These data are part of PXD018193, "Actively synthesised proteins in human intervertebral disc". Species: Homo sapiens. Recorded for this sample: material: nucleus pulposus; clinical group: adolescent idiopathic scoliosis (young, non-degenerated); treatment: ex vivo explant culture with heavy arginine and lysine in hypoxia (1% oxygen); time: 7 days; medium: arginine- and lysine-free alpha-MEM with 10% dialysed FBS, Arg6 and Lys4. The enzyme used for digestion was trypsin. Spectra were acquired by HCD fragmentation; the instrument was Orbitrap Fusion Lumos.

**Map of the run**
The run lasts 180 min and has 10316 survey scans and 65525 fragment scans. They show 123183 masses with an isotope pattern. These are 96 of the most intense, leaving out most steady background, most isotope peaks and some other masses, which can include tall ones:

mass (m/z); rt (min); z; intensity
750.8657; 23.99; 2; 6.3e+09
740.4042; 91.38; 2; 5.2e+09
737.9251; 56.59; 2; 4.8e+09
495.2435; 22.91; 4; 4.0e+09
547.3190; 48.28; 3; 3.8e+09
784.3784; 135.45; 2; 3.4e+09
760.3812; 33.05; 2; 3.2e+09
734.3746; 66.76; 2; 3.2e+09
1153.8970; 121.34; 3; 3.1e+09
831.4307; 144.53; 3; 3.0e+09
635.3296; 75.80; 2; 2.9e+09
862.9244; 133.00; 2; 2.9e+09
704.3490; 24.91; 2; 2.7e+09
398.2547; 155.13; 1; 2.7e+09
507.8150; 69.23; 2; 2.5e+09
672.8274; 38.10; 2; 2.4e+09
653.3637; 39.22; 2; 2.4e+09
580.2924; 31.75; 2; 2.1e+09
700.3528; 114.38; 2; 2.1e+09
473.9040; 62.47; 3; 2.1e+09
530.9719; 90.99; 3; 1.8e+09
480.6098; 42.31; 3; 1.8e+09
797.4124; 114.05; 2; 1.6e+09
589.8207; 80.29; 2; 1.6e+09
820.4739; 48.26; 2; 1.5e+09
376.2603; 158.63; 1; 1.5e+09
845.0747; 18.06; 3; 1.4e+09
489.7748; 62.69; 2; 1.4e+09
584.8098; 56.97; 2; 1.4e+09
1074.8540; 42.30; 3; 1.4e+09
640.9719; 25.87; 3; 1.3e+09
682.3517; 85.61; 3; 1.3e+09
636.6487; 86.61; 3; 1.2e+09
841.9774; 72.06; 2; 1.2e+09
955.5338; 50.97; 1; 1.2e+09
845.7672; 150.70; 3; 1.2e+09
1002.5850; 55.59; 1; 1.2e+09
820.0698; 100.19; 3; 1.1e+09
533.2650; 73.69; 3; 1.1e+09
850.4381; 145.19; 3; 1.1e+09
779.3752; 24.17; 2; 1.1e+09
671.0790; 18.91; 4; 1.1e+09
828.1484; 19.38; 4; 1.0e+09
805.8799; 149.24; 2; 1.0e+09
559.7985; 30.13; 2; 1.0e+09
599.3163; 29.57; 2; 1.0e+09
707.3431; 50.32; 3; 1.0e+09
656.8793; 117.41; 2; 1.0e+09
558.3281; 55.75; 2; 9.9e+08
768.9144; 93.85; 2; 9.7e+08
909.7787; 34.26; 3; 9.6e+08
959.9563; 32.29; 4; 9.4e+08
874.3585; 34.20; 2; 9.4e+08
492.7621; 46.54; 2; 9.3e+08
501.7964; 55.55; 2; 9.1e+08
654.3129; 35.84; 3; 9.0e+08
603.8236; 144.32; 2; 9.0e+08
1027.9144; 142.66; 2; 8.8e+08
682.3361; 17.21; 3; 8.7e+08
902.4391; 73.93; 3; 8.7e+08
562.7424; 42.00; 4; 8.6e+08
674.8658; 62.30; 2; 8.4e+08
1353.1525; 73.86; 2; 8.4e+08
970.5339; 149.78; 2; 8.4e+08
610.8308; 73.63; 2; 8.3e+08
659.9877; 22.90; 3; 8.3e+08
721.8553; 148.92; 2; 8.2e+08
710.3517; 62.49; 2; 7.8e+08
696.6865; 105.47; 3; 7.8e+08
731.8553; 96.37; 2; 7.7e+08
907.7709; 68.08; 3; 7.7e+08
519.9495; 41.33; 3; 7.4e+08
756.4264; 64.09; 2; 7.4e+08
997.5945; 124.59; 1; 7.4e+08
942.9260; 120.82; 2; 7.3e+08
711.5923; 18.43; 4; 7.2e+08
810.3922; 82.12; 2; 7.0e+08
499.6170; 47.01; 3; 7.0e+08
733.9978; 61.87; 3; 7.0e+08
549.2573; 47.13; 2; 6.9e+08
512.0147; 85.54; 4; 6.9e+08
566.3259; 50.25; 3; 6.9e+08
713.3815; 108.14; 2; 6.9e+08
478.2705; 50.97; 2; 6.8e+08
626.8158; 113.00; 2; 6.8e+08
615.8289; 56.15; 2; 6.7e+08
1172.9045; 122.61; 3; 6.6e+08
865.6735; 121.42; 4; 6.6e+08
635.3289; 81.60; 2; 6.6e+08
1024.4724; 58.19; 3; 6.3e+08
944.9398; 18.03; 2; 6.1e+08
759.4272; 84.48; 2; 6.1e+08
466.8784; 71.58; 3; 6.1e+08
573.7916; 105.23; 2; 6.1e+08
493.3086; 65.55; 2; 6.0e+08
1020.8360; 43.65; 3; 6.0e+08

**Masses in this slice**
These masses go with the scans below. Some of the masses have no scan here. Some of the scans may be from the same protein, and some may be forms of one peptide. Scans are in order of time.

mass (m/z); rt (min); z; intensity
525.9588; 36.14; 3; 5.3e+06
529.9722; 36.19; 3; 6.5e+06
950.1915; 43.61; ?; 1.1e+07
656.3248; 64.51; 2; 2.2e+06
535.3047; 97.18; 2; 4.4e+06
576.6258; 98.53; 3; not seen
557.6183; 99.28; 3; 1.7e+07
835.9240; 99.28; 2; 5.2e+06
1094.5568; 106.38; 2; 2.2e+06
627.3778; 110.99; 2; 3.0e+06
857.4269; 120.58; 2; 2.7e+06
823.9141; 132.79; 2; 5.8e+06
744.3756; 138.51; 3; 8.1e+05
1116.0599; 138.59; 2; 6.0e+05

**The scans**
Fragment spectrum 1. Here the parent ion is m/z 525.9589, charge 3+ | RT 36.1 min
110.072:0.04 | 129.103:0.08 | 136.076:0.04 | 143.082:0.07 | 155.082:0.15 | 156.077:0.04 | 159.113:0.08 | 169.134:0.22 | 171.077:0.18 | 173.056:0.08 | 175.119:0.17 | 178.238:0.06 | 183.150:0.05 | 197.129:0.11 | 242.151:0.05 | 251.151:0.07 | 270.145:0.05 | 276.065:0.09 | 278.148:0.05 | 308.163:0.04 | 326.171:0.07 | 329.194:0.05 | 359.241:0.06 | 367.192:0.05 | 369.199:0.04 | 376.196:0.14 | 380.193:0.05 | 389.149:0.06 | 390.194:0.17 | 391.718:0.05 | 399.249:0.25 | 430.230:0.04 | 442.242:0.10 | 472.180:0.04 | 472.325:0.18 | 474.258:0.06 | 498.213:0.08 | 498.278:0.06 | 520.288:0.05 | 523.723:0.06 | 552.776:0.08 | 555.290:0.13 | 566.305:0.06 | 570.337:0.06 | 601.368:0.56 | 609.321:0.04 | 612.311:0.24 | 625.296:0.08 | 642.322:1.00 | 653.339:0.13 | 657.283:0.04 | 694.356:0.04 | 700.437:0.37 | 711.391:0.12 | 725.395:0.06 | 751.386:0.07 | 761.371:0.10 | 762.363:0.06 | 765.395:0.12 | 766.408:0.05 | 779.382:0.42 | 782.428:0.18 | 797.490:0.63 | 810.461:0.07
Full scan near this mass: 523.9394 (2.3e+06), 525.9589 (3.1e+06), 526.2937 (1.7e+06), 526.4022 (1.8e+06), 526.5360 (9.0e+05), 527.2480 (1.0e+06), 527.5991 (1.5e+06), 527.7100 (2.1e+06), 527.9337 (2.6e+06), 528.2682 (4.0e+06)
Peptide candidates:
#1 RLEAGDHPVELLAR (confidence 99%)
Source protein: SPARC (SPARC, P09486)
Fragment annotation:
175.119: y(1)
359.241: y(3)
472.325: y(4)
601.368: y(5)
700.437: y(6)
797.490: y(7)
399.249: y(7)²⁺
642.322: b(6)
779.382: b(7)
390.194: b(7)²⁺
552.776: b(10)²⁺
609.321: b(11)²⁺
625.296: b(6)-NH3
761.371: b(7)-H2O
751.386: a(7)
520.288: parent-NH3³⁺
169.134: internal-PV-CO
173.056: internal-GD
197.129: internal-PV
308.163: internal-PVE-H2O
326.171: internal-PVE
110.072: Imm-H

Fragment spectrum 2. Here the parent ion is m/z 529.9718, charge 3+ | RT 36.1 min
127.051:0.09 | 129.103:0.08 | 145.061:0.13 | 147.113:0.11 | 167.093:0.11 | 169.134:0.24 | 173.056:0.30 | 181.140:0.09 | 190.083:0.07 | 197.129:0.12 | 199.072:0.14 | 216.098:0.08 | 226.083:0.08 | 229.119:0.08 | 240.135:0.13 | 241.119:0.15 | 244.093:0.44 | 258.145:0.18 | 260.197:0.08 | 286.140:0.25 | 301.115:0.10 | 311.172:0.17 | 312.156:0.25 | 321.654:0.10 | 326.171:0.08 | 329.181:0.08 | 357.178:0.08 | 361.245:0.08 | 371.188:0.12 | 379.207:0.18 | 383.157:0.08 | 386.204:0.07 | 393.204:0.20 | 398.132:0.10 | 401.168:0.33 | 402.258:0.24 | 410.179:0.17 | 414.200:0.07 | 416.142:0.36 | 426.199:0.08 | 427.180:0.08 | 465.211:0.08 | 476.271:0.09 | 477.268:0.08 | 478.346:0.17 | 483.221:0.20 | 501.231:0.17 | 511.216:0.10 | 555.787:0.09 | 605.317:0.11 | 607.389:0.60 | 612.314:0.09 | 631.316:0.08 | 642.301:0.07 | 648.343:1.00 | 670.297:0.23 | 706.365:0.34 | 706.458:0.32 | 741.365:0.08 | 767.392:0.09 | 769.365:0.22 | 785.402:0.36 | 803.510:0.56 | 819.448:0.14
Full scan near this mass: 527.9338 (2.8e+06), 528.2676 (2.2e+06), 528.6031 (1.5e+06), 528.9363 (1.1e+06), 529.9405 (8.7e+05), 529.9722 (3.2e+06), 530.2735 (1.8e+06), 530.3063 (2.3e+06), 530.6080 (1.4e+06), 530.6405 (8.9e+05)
Peptide candidates:
#1 R[Label:13C(6)]LEAGDHPVELLAR[Label:13C(6)] (confidence 90%)
Source protein: SPARC (SPARC, P09486)
Fragment annotation:
181.140: y(1)
478.346: y(4)
607.389: y(5)
706.458: y(6)
803.510: y(7)
402.258: y(7)²⁺
648.343: b(6)
785.402: b(7)
393.204: b(7)²⁺
555.787: b(10)²⁺
631.316: b(6)-NH3
767.392: b(7)-H2O
244.093: internal-AGD
326.171: internal-PVE

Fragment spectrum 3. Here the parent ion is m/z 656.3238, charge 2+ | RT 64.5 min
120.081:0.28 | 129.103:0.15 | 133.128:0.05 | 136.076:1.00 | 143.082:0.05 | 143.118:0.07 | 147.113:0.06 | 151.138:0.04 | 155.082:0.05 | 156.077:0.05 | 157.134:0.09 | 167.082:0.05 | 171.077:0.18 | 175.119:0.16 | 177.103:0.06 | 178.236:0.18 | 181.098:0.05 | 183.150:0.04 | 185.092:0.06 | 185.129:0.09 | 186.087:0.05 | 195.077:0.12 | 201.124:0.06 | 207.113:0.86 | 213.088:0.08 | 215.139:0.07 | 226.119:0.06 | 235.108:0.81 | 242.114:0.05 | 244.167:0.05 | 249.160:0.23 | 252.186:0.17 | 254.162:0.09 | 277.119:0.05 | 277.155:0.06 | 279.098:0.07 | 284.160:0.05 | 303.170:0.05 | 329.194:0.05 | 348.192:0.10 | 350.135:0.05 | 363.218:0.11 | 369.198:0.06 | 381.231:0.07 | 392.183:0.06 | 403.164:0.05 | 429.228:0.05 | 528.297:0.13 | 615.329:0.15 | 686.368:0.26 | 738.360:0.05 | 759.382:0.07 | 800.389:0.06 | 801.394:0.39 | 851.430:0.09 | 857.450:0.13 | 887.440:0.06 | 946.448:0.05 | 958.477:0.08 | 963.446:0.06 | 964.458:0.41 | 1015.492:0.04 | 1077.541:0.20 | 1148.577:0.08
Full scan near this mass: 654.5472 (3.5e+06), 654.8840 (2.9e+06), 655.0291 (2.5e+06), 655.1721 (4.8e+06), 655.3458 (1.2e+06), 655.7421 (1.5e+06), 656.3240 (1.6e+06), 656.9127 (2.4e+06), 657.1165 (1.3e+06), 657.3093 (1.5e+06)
Peptide candidates:
#1 YALYDASFETK[Label:2H(4)] (confidence 99%)
Source protein: Destrin (DSTN, P60981)
Fragment annotation:
151.138: y(1)
252.186: y(2)
381.231: y(3)
528.297: y(4)
615.329: y(5)
686.368: y(6)
801.394: y(7)
964.458: y(8)
1077.541: y(9)
1148.577: y(10)
235.108: b(2)
348.192: b(3)
133.128: y(1)-H2O
363.218: y(3)-H2O
946.448: y(8)-H2O
207.113: a(2)
157.134: internal-AL-CO
185.129: internal-AL
249.160: internal-LY-CO
277.119: internal-FE
277.155: internal-LY
279.098: internal-YD
350.135: internal-YDA
392.183: internal-LYD
120.081: Imm-F
136.076: Imm-Y

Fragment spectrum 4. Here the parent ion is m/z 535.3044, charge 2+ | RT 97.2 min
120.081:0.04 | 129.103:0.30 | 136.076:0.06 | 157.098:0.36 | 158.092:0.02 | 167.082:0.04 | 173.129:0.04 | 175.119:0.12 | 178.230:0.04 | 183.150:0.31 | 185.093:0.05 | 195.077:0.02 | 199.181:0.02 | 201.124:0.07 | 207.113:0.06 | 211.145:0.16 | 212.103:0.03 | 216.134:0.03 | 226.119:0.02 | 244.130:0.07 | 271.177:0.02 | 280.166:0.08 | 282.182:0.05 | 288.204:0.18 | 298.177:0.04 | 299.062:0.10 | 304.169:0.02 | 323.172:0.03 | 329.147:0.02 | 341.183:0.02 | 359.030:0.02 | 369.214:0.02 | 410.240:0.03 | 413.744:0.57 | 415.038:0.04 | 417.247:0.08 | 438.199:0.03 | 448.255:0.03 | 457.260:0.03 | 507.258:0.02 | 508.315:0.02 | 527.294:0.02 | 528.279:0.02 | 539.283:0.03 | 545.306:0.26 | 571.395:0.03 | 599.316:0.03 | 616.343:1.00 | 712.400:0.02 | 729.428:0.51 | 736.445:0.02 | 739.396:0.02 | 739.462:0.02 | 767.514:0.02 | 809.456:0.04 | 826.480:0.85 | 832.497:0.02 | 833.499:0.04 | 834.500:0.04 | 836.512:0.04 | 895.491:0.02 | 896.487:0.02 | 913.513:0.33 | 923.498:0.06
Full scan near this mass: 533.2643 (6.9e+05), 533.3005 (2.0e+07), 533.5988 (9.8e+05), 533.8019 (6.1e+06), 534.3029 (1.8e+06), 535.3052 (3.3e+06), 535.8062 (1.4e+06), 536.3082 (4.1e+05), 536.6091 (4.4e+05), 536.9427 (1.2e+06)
Peptide candidates:
#1 [Carbamyl]-LSPLAQELR (confidence 85%)
Source protein: Apolipoprotein A-I (APOA1, P15497, Bos taurus), a common contaminant
Fragment annotation:
175.119: y(1)
288.204: y(2)
417.247: y(3)
545.306: y(4)
616.343: y(5)
729.428: y(6)
826.480: y(7)
413.744: y(7)²⁺
913.513: y(8)
457.260: y(8)²⁺
157.098: b(1)
244.130: b(2)
341.183: b(3)
895.491: b(8)
158.092: y(1)-NH3
271.177: y(2)-NH3
527.294: y(4)-H2O
528.279: y(4)-NH3
599.316: y(5)-NH3
712.400: y(6)-NH3
809.456: y(7)-NH3
896.487: y(8)-NH3
448.255: y(8)-H2O²⁺
226.119: b(2)-H2O
323.172: b(3)-H2O
129.103: a(1)
216.134: a(2)
167.082: internal-SP-H2O
183.150: internal-PL-CO
185.093: internal-SP
211.145: internal-PL
280.166: internal-SPL-H2O
282.182: internal-PLA
298.177: internal-SPL
329.147: internal-AQE
369.214: internal-SPLA
410.240: internal-PLAQ
539.283: internal-PLAQE

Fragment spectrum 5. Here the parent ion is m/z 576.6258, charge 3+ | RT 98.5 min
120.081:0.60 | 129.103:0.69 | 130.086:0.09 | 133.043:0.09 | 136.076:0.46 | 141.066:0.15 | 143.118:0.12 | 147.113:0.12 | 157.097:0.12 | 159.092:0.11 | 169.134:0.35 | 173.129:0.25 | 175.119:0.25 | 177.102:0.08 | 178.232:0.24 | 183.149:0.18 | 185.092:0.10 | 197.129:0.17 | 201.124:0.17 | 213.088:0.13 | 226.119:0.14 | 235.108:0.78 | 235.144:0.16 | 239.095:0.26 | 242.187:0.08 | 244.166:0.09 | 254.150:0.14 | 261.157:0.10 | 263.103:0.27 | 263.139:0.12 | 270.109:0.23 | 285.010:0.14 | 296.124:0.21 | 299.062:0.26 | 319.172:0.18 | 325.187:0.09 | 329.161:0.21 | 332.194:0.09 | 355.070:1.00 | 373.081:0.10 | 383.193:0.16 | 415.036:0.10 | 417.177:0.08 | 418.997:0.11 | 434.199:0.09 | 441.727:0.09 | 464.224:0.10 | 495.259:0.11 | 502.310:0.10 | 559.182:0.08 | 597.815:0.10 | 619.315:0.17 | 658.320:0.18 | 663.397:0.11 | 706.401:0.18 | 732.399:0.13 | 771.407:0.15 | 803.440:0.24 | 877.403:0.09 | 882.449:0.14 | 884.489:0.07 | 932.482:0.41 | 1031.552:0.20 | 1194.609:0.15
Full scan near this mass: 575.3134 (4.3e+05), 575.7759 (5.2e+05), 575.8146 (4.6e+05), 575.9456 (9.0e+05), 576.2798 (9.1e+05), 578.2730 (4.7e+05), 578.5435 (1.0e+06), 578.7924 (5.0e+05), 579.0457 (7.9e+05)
Peptide candidates:
#1 DFATVYVEAIK[Carbamidomethyl]DSGR (confidence 70%)
Source protein: Apolipoprotein A-I (APOA1, P15497, Bos taurus), a common contaminant, if the peptide is right
Fragment annotation:
175.119: y(1)
319.172: y(3)
434.199: y(4)
619.315: y(5)
732.399: y(6)
803.440: y(7)
932.482: y(8)
1031.552: y(9)
1194.609: y(10)
597.815: y(10)²⁺
263.103: b(2)
417.177: b(4)-H2O
235.108: a(2)
120.081: Imm-F
136.076: Imm-Y

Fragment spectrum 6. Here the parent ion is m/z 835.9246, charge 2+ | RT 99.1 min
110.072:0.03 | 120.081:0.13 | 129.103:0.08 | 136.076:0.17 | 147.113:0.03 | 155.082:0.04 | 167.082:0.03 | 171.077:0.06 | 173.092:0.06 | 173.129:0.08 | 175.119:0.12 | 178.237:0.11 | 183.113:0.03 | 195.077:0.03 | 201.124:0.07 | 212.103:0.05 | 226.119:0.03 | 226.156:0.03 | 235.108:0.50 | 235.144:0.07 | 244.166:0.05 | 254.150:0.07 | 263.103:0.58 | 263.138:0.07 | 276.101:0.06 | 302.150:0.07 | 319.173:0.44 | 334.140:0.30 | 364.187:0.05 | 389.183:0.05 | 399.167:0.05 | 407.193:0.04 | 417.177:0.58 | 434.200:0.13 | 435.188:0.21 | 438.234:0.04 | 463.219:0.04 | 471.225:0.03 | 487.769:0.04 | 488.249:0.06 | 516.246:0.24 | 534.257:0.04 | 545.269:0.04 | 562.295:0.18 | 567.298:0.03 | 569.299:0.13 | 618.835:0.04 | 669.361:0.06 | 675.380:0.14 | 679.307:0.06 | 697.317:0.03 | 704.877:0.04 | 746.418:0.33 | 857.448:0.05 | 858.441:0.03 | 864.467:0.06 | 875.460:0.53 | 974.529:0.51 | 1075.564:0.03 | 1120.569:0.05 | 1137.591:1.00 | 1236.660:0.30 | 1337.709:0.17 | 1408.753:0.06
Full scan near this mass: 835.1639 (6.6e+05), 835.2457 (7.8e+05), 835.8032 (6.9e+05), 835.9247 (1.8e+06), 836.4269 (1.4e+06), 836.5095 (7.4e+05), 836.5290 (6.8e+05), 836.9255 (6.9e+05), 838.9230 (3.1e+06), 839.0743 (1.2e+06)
Peptide candidates:
#1 DFATVYVEAIKDSGR (confidence 99%)
Source protein: Apolipoprotein A-I (APOA1, P15497, Bos taurus), a common contaminant
Fragment annotation:
175.119: y(1)
319.173: y(3)
434.200: y(4)
562.295: y(5)
675.380: y(6)
746.418: y(7)
875.460: y(8)
438.234: y(8)²⁺
974.529: y(9)
487.769: y(9)²⁺
1137.591: y(10)
569.299: y(10)²⁺
1236.660: y(11)
618.835: y(11)²⁺
1337.709: y(12)
669.361: y(12)²⁺
1408.753: y(13)
704.877: y(13)²⁺
263.103: b(2)
334.140: b(3)
435.188: b(4)
534.257: b(5)
697.317: b(6)
302.150: y(3)-NH3
545.269: y(5)-NH3
857.448: y(8)-H2O
858.441: y(8)-NH3
1120.569: y(10)-NH3
417.177: b(4)-H2O
516.246: b(5)-H2O
679.307: b(6)-H2O
235.108: a(2)
407.193: a(4)
155.082: internal-AT-H2O
173.092: internal-AT
173.129: internal-TV-CO
183.113: internal-TV-H2O
201.124: internal-TV
235.144: internal-VY-CO
263.138: internal-VY
364.187: internal-TVY
463.219: internal-YVEA
120.081: Imm-F
136.076: Imm-Y

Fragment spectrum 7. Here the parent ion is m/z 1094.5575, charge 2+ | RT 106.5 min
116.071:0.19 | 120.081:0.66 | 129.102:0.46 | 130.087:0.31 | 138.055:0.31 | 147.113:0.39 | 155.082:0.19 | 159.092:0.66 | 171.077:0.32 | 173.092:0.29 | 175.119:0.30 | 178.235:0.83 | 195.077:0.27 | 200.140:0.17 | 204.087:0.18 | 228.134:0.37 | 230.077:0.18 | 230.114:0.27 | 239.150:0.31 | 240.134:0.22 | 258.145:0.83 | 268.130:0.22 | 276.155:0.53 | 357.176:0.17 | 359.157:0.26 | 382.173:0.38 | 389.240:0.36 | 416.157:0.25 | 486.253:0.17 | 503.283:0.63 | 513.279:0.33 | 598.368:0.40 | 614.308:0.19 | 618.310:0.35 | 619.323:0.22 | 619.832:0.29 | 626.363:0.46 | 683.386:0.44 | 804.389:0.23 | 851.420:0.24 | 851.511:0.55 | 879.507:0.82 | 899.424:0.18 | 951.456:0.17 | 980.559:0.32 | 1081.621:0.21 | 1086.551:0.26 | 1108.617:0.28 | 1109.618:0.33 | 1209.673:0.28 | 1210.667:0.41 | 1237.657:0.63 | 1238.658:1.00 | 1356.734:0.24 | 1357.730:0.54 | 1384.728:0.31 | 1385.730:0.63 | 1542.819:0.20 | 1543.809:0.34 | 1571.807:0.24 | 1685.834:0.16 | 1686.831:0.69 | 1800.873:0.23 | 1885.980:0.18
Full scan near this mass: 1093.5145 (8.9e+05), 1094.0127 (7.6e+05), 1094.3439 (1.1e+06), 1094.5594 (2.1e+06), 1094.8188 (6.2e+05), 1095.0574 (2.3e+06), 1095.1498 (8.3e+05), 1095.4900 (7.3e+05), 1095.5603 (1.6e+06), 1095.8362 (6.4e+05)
Peptide candidates:
#1 VREQLGPVTQEFWDNLEK (confidence 99%)
Source protein: Apolipoprotein A-I (APOA1, P15497, Bos taurus), a common contaminant
Fragment annotation:
147.113: y(1)
276.155: y(2)
389.240: y(3)
503.283: y(4)
618.310: y(5)
804.389: y(6)
951.456: y(7)
513.279: b(4)
626.363: b(5)
683.386: b(6)
879.507: b(8)
980.559: b(9)
1108.617: b(10)
1237.657: b(11)
1384.728: b(12)
1685.834: b(14)
129.102: y(1)-H2O
130.087: y(1)-NH3
258.145: y(2)-H2O
486.253: y(4)-NH3
239.150: b(2)-NH3
598.368: a(5)
851.511: a(8)
1356.734: a(12)
155.082: internal-GP
200.140: internal-NL-CO
228.134: internal-NL
230.077: internal-DN
230.114: internal-TQ
357.176: internal-NLE
359.157: internal-TQE
416.157: internal-WDN
120.081: Imm-F
159.092: Imm-W
1109.618: b(10) isotope

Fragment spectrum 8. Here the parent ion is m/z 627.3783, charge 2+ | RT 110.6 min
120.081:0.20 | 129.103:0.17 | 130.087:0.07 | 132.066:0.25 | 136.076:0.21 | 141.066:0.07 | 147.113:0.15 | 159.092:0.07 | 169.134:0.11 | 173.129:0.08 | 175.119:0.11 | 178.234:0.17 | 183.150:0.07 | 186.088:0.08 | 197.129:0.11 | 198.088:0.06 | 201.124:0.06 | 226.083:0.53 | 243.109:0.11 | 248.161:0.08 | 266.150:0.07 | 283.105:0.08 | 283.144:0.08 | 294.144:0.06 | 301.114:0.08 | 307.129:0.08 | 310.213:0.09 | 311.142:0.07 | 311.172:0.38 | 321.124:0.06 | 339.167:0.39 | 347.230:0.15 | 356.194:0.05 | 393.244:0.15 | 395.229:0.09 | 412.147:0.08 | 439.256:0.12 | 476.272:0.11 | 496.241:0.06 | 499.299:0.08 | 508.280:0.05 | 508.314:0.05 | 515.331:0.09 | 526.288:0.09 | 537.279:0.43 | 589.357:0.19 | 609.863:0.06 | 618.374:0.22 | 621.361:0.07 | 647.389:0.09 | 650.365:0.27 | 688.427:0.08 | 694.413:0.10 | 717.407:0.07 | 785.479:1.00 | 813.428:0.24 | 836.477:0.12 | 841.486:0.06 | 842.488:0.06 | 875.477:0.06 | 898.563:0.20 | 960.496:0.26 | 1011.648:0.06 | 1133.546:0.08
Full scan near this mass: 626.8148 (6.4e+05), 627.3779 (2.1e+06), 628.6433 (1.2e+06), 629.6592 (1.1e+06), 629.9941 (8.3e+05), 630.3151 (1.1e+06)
Peptide candidates:
#1 [Carbamidomethyl]-QGLLPVLESLK (confidence 80%)
Source protein: Apolipoprotein A-I (APOA1, P15497, Bos taurus), a common contaminant, if the peptide is right
Fragment annotation:
147.113: y(1)
347.230: y(3)
476.272: y(4)
589.357: y(5)
688.427: y(6)
785.479: y(7)
393.244: y(7)²⁺
898.563: y(8)
1011.648: y(9)
186.088: b(1)
243.109: b(2)
356.194: b(3)
129.103: y(1)-H2O
130.087: y(1)-NH3
226.083: b(2)-NH3
339.167: b(3)-NH3
647.389: b(6)-H2O
618.374: parent-H2O²⁺
169.134: internal-PV-CO
173.129: internal-SL-CO
197.129: internal-PV
201.124: internal-SL
310.213: internal-LPV
439.256: internal-PVLE
526.288: internal-PVLES

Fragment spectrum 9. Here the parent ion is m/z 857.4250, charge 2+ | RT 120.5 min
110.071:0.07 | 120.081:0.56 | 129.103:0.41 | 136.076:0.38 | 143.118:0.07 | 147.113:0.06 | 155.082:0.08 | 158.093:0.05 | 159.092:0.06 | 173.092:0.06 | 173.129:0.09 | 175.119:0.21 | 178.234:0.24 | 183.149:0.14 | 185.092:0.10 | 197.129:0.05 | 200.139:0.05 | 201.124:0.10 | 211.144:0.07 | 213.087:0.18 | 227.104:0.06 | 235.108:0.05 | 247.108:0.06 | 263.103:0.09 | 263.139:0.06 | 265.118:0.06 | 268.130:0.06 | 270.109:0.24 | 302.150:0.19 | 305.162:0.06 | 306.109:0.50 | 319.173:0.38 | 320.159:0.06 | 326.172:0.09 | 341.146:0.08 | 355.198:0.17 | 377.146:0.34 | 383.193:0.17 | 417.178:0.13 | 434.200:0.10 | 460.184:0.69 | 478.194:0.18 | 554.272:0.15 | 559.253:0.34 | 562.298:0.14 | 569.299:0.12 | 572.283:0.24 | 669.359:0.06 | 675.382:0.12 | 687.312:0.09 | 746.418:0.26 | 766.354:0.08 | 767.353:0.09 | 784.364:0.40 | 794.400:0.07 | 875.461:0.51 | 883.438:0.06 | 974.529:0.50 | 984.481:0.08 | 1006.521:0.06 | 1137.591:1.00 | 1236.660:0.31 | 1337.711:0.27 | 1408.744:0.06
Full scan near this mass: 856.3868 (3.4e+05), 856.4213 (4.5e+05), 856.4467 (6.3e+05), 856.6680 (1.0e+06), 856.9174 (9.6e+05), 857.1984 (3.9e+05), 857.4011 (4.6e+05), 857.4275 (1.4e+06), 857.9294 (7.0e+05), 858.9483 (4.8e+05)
Against scan 6, the neutral mass is about 43.00 Da heavier. The peaks in common include scan 6's y(8), y(9), y(10), y(10)²⁺, y(11), y(12), y(12)²⁺ and y(13). Shifted by that mass: scan 6's b(2) to 306.109, b(3) to 377.146, b(4) to 478.194.
Peptide candidates:
#1 [Carbamyl]-DFATVYVEAIKDSGR (confidence 80%)
Source protein: Apolipoprotein A-I (APOA1, P15497, Bos taurus), a common contaminant, if the peptide is right
Fragment annotation:
175.119: y(1)
319.173: y(3)
434.200: y(4)
562.298: y(5)
675.382: y(6)
746.418: y(7)
875.461: y(8)
974.529: y(9)
1137.591: y(10)
569.299: y(10)²⁺
1236.660: y(11)
1337.711: y(12)
669.359: y(12)²⁺
1408.744: y(13)
306.109: b(2)
377.146: b(3)
478.194: b(4)
158.093: y(1)-NH3
417.178: y(4)-NH3
460.184: b(4)-H2O
559.253: b(5)-H2O
155.082: internal-AT-H2O
173.092: internal-AT
173.129: internal-TV-CO
201.124: internal-TV
263.139: internal-VY
302.150: internal-FAT-H2O
320.159: internal-FAT
120.081: Imm-F
136.076: Imm-Y

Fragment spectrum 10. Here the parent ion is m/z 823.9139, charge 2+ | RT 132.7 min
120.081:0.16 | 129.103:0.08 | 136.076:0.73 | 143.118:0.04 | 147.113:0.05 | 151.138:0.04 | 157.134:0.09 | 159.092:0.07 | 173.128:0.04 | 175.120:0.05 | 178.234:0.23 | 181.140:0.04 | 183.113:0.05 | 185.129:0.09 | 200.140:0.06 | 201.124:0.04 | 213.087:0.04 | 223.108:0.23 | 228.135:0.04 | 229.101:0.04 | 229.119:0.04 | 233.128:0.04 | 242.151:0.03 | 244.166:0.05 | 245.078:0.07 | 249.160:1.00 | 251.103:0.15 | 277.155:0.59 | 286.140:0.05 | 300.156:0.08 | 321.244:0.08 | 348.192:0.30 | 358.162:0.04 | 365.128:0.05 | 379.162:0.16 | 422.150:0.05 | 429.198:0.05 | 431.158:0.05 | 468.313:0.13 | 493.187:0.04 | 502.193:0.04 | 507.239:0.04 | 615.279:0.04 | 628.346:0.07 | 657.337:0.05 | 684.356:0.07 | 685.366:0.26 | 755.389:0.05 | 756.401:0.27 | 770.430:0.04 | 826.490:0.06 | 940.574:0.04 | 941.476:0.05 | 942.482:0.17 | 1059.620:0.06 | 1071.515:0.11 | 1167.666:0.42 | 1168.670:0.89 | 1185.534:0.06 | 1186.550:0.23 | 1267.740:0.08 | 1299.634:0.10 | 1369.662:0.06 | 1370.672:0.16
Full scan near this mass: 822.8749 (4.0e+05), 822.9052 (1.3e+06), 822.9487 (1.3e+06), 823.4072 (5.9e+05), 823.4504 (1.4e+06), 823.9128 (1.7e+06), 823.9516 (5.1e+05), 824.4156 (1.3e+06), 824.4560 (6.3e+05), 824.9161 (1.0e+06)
Peptide candidates:
#1 YIALDEWAGC[Carbamidomethyl]FGIK[Label:2H(4)] (confidence 99%)
Source protein: SPARC (SPARC, P09486)
Fragment annotation:
151.138: y(1)
321.244: y(3)
468.313: y(4)
628.346: y(5)
685.366: y(6)
756.401: y(7)
942.482: y(8)
1071.515: y(9)
1186.550: y(10)
1299.634: y(11)
1370.672: y(12)
277.155: b(2)
348.192: b(3)
249.160: a(2)
157.134: internal-IA-CO
185.129: internal-IA
201.124: internal-LD-CO
229.119: internal-LD
245.078: internal-DE
300.156: internal-ALD
358.162: internal-LDE
365.128: internal-GC[Carbamidomethyl]F
422.150: internal-GC[Carbamidomethyl]FG
429.198: internal-ALDE
431.158: internal-DEW
502.193: internal-DEWA
120.081: Imm-F
136.076: Imm-Y
159.092: Imm-W

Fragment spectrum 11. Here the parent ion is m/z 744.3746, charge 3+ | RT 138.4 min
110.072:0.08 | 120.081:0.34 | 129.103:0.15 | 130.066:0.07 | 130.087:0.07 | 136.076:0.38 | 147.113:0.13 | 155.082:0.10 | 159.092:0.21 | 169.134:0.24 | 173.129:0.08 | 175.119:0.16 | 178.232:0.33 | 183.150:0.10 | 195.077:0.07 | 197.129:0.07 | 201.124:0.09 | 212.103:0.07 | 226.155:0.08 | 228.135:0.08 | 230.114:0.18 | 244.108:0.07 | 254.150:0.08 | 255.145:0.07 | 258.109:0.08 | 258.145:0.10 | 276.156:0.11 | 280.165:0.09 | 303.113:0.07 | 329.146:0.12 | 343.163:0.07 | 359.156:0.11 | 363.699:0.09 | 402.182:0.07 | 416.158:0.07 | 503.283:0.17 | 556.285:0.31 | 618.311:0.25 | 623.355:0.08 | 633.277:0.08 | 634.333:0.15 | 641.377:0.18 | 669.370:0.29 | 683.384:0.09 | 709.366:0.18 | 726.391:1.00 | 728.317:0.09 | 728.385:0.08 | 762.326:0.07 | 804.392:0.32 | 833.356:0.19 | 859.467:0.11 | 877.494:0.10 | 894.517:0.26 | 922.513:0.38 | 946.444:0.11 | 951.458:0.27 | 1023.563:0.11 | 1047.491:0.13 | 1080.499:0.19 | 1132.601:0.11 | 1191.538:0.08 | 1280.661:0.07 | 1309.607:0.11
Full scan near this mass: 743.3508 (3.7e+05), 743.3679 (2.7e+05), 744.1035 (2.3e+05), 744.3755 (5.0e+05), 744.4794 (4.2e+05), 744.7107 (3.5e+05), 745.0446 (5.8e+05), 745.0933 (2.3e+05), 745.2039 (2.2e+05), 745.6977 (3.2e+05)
Compared with scan 7, the neutral mass is about 43.00 Da heavier. The peaks in common include that scan's y(1), y(2), y(4), y(5), y(6) and y(7). Shifted by that mass: that scan's b(4) to 556.285, b(5) to 669.370, b(6) to 726.391, b(8) to 922.513, b(9) to 1023.563.
Peptide candidates:
#1 [Carbamyl]-VREQLGPVTQEFWDNLEK (confidence 80%)
Source protein: Apolipoprotein A-I (APOA1, P15497, Bos taurus), a common contaminant, if the peptide is right
Fragment annotation:
147.113: y(1)
276.156: y(2)
503.283: y(4)
618.311: y(5)
804.392: y(6)
951.458: y(7)
1080.499: y(8)
1309.607: y(10)
556.285: b(4)
669.370: b(5)
726.391: b(6)
363.699: b(6)²⁺
922.513: b(8)
1023.563: b(9)
1280.661: b(11)
129.103: y(1)-H2O
130.087: y(1)-NH3
258.145: y(2)-H2O
1191.538: y(9)-NH3
709.366: b(6)-NH3
641.377: a(5)
894.517: a(8)
155.082: internal-GP
169.134: internal-PV-CO
173.129: internal-VT-CO
197.129: internal-PV
201.124: internal-VT
212.103: internal-TQ-H2O
228.135: internal-NL
230.114: internal-TQ
254.150: internal-GPV
258.109: internal-EQ
343.163: internal-DNL
359.156: internal-TQE
416.158: internal-WDN
120.081: Imm-F
159.092: Imm-W

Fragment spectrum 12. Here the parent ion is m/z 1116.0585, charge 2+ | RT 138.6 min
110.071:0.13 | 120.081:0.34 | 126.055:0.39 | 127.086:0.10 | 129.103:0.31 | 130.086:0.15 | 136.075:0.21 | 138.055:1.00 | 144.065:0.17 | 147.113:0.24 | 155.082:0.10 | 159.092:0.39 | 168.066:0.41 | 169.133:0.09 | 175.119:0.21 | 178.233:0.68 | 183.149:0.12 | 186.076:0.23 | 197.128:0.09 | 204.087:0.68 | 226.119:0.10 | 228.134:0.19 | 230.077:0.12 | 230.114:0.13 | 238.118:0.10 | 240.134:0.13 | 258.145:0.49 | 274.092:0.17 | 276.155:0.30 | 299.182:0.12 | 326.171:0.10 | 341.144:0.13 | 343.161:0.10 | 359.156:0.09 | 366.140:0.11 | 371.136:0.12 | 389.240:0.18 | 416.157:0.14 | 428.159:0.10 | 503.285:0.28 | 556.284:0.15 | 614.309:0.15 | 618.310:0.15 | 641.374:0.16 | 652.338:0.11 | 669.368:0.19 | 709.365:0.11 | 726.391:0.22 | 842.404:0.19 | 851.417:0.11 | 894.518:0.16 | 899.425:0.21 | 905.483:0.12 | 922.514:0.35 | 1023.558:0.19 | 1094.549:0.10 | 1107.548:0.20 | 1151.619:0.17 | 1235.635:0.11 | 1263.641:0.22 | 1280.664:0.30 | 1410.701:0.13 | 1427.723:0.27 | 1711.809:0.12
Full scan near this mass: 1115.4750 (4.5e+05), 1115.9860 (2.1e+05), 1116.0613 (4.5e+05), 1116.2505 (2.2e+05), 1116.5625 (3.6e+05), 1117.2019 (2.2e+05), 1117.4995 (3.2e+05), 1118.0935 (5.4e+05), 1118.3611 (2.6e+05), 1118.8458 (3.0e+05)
Relative to scan 7, this peptide measures about 43.00 Da heavier. Recurring here: scan 7's y(1), y(2), y(3), y(4) and y(5). Moved by the same mass: that scan's b(4) to 556.284, b(5) to 669.368, b(6) to 726.391, b(8) to 922.514, b(9) to 1023.558.
Peptide candidates:
#1 [Carbamyl]-VREQLGPVTQEFWDNLEK (confidence 75%)
Source protein: Apolipoprotein A-I (APOA1, P15497, Bos taurus), a common contaminant, if the peptide is right
Fragment annotation:
147.113: y(1)
276.155: y(2)
389.240: y(3)
503.285: y(4)
618.310: y(5)
299.182: b(2)
556.284: b(4)
669.368: b(5)
726.391: b(6)
922.514: b(8)
1023.558: b(9)
1151.619: b(10)
1280.664: b(11)
1427.723: b(12)
129.103: y(1)-H2O
130.086: y(1)-NH3
258.145: y(2)-H2O
652.338: b(5)-NH3
709.365: b(6)-NH3
905.483: b(8)-NH3
1263.641: b(11)-NH3
1410.701: b(12)-NH3
1711.809: b(14)-NH3
641.374: a(5)
894.518: a(8)
1107.548: parent-NH3²⁺
127.086: internal-GP-CO
155.082: internal-GP
169.133: internal-PV-CO
197.128: internal-PV
228.134: internal-NL
230.077: internal-DN
230.114: internal-TQ
341.144: internal-TQE-H2O
343.161: internal-DNL
359.156: internal-TQE
416.157: internal-WDN
120.081: Imm-F
159.092: Imm-W

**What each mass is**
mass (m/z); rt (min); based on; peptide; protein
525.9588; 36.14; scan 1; RLEAGDHPVELLAR; SPARC
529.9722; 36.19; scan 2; R[Label:13C(6)]LEAGDHPVELLAR[Label:13C(6)]; SPARC
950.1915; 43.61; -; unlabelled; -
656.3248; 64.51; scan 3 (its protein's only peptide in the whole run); YALYDASFETK[Label:2H(4)]; DSTN (rests on one peptide)
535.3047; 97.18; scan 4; [Carbamyl]-LSPLAQELR; APOA1 of Bos taurus, a contaminant
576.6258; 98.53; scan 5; DFATVYVEAIK[Carbamidomethyl]DSGR (uncertain); APOA1 of Bos taurus, a contaminant, if the peptide is right
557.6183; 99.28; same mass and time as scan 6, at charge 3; DFATVYVEAIKDSGR; APOA1 of Bos taurus, a contaminant
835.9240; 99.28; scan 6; DFATVYVEAIKDSGR; APOA1 of Bos taurus, a contaminant
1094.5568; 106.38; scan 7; VREQLGPVTQEFWDNLEK; APOA1 of Bos taurus, a contaminant
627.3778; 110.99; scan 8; [Carbamidomethyl]-QGLLPVLESLK (uncertain); APOA1 of Bos taurus, a contaminant, if the peptide is right
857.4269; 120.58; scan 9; [Carbamyl]-DFATVYVEAIKDSGR (uncertain); APOA1 of Bos taurus, a contaminant, if the peptide is right
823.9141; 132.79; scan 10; YIALDEWAGC[Carbamidomethyl]FGIK[Label:2H(4)]; SPARC
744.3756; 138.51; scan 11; [Carbamyl]-VREQLGPVTQEFWDNLEK (uncertain); APOA1 of Bos taurus, a contaminant, if the peptide is right
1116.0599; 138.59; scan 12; [Carbamyl]-VREQLGPVTQEFWDNLEK (uncertain); APOA1 of Bos taurus, a contaminant, if the peptide is right

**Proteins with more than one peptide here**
- Scans 1, 2 and 10: 2 peptides of SPARC (SPARC, P09486). These scans cover residues 205-218 and 280-293 of its 303 residues.
- Scans 4, 6 and 7: 3 peptides of Apolipoprotein A-I (APOA1, P15497, Bos taurus), a common contaminant. These scans cover residues 36-50, 83-100 and 164-172 of its 265 residues. Scans 5, 8, 9, 11 and 12 may belong here too.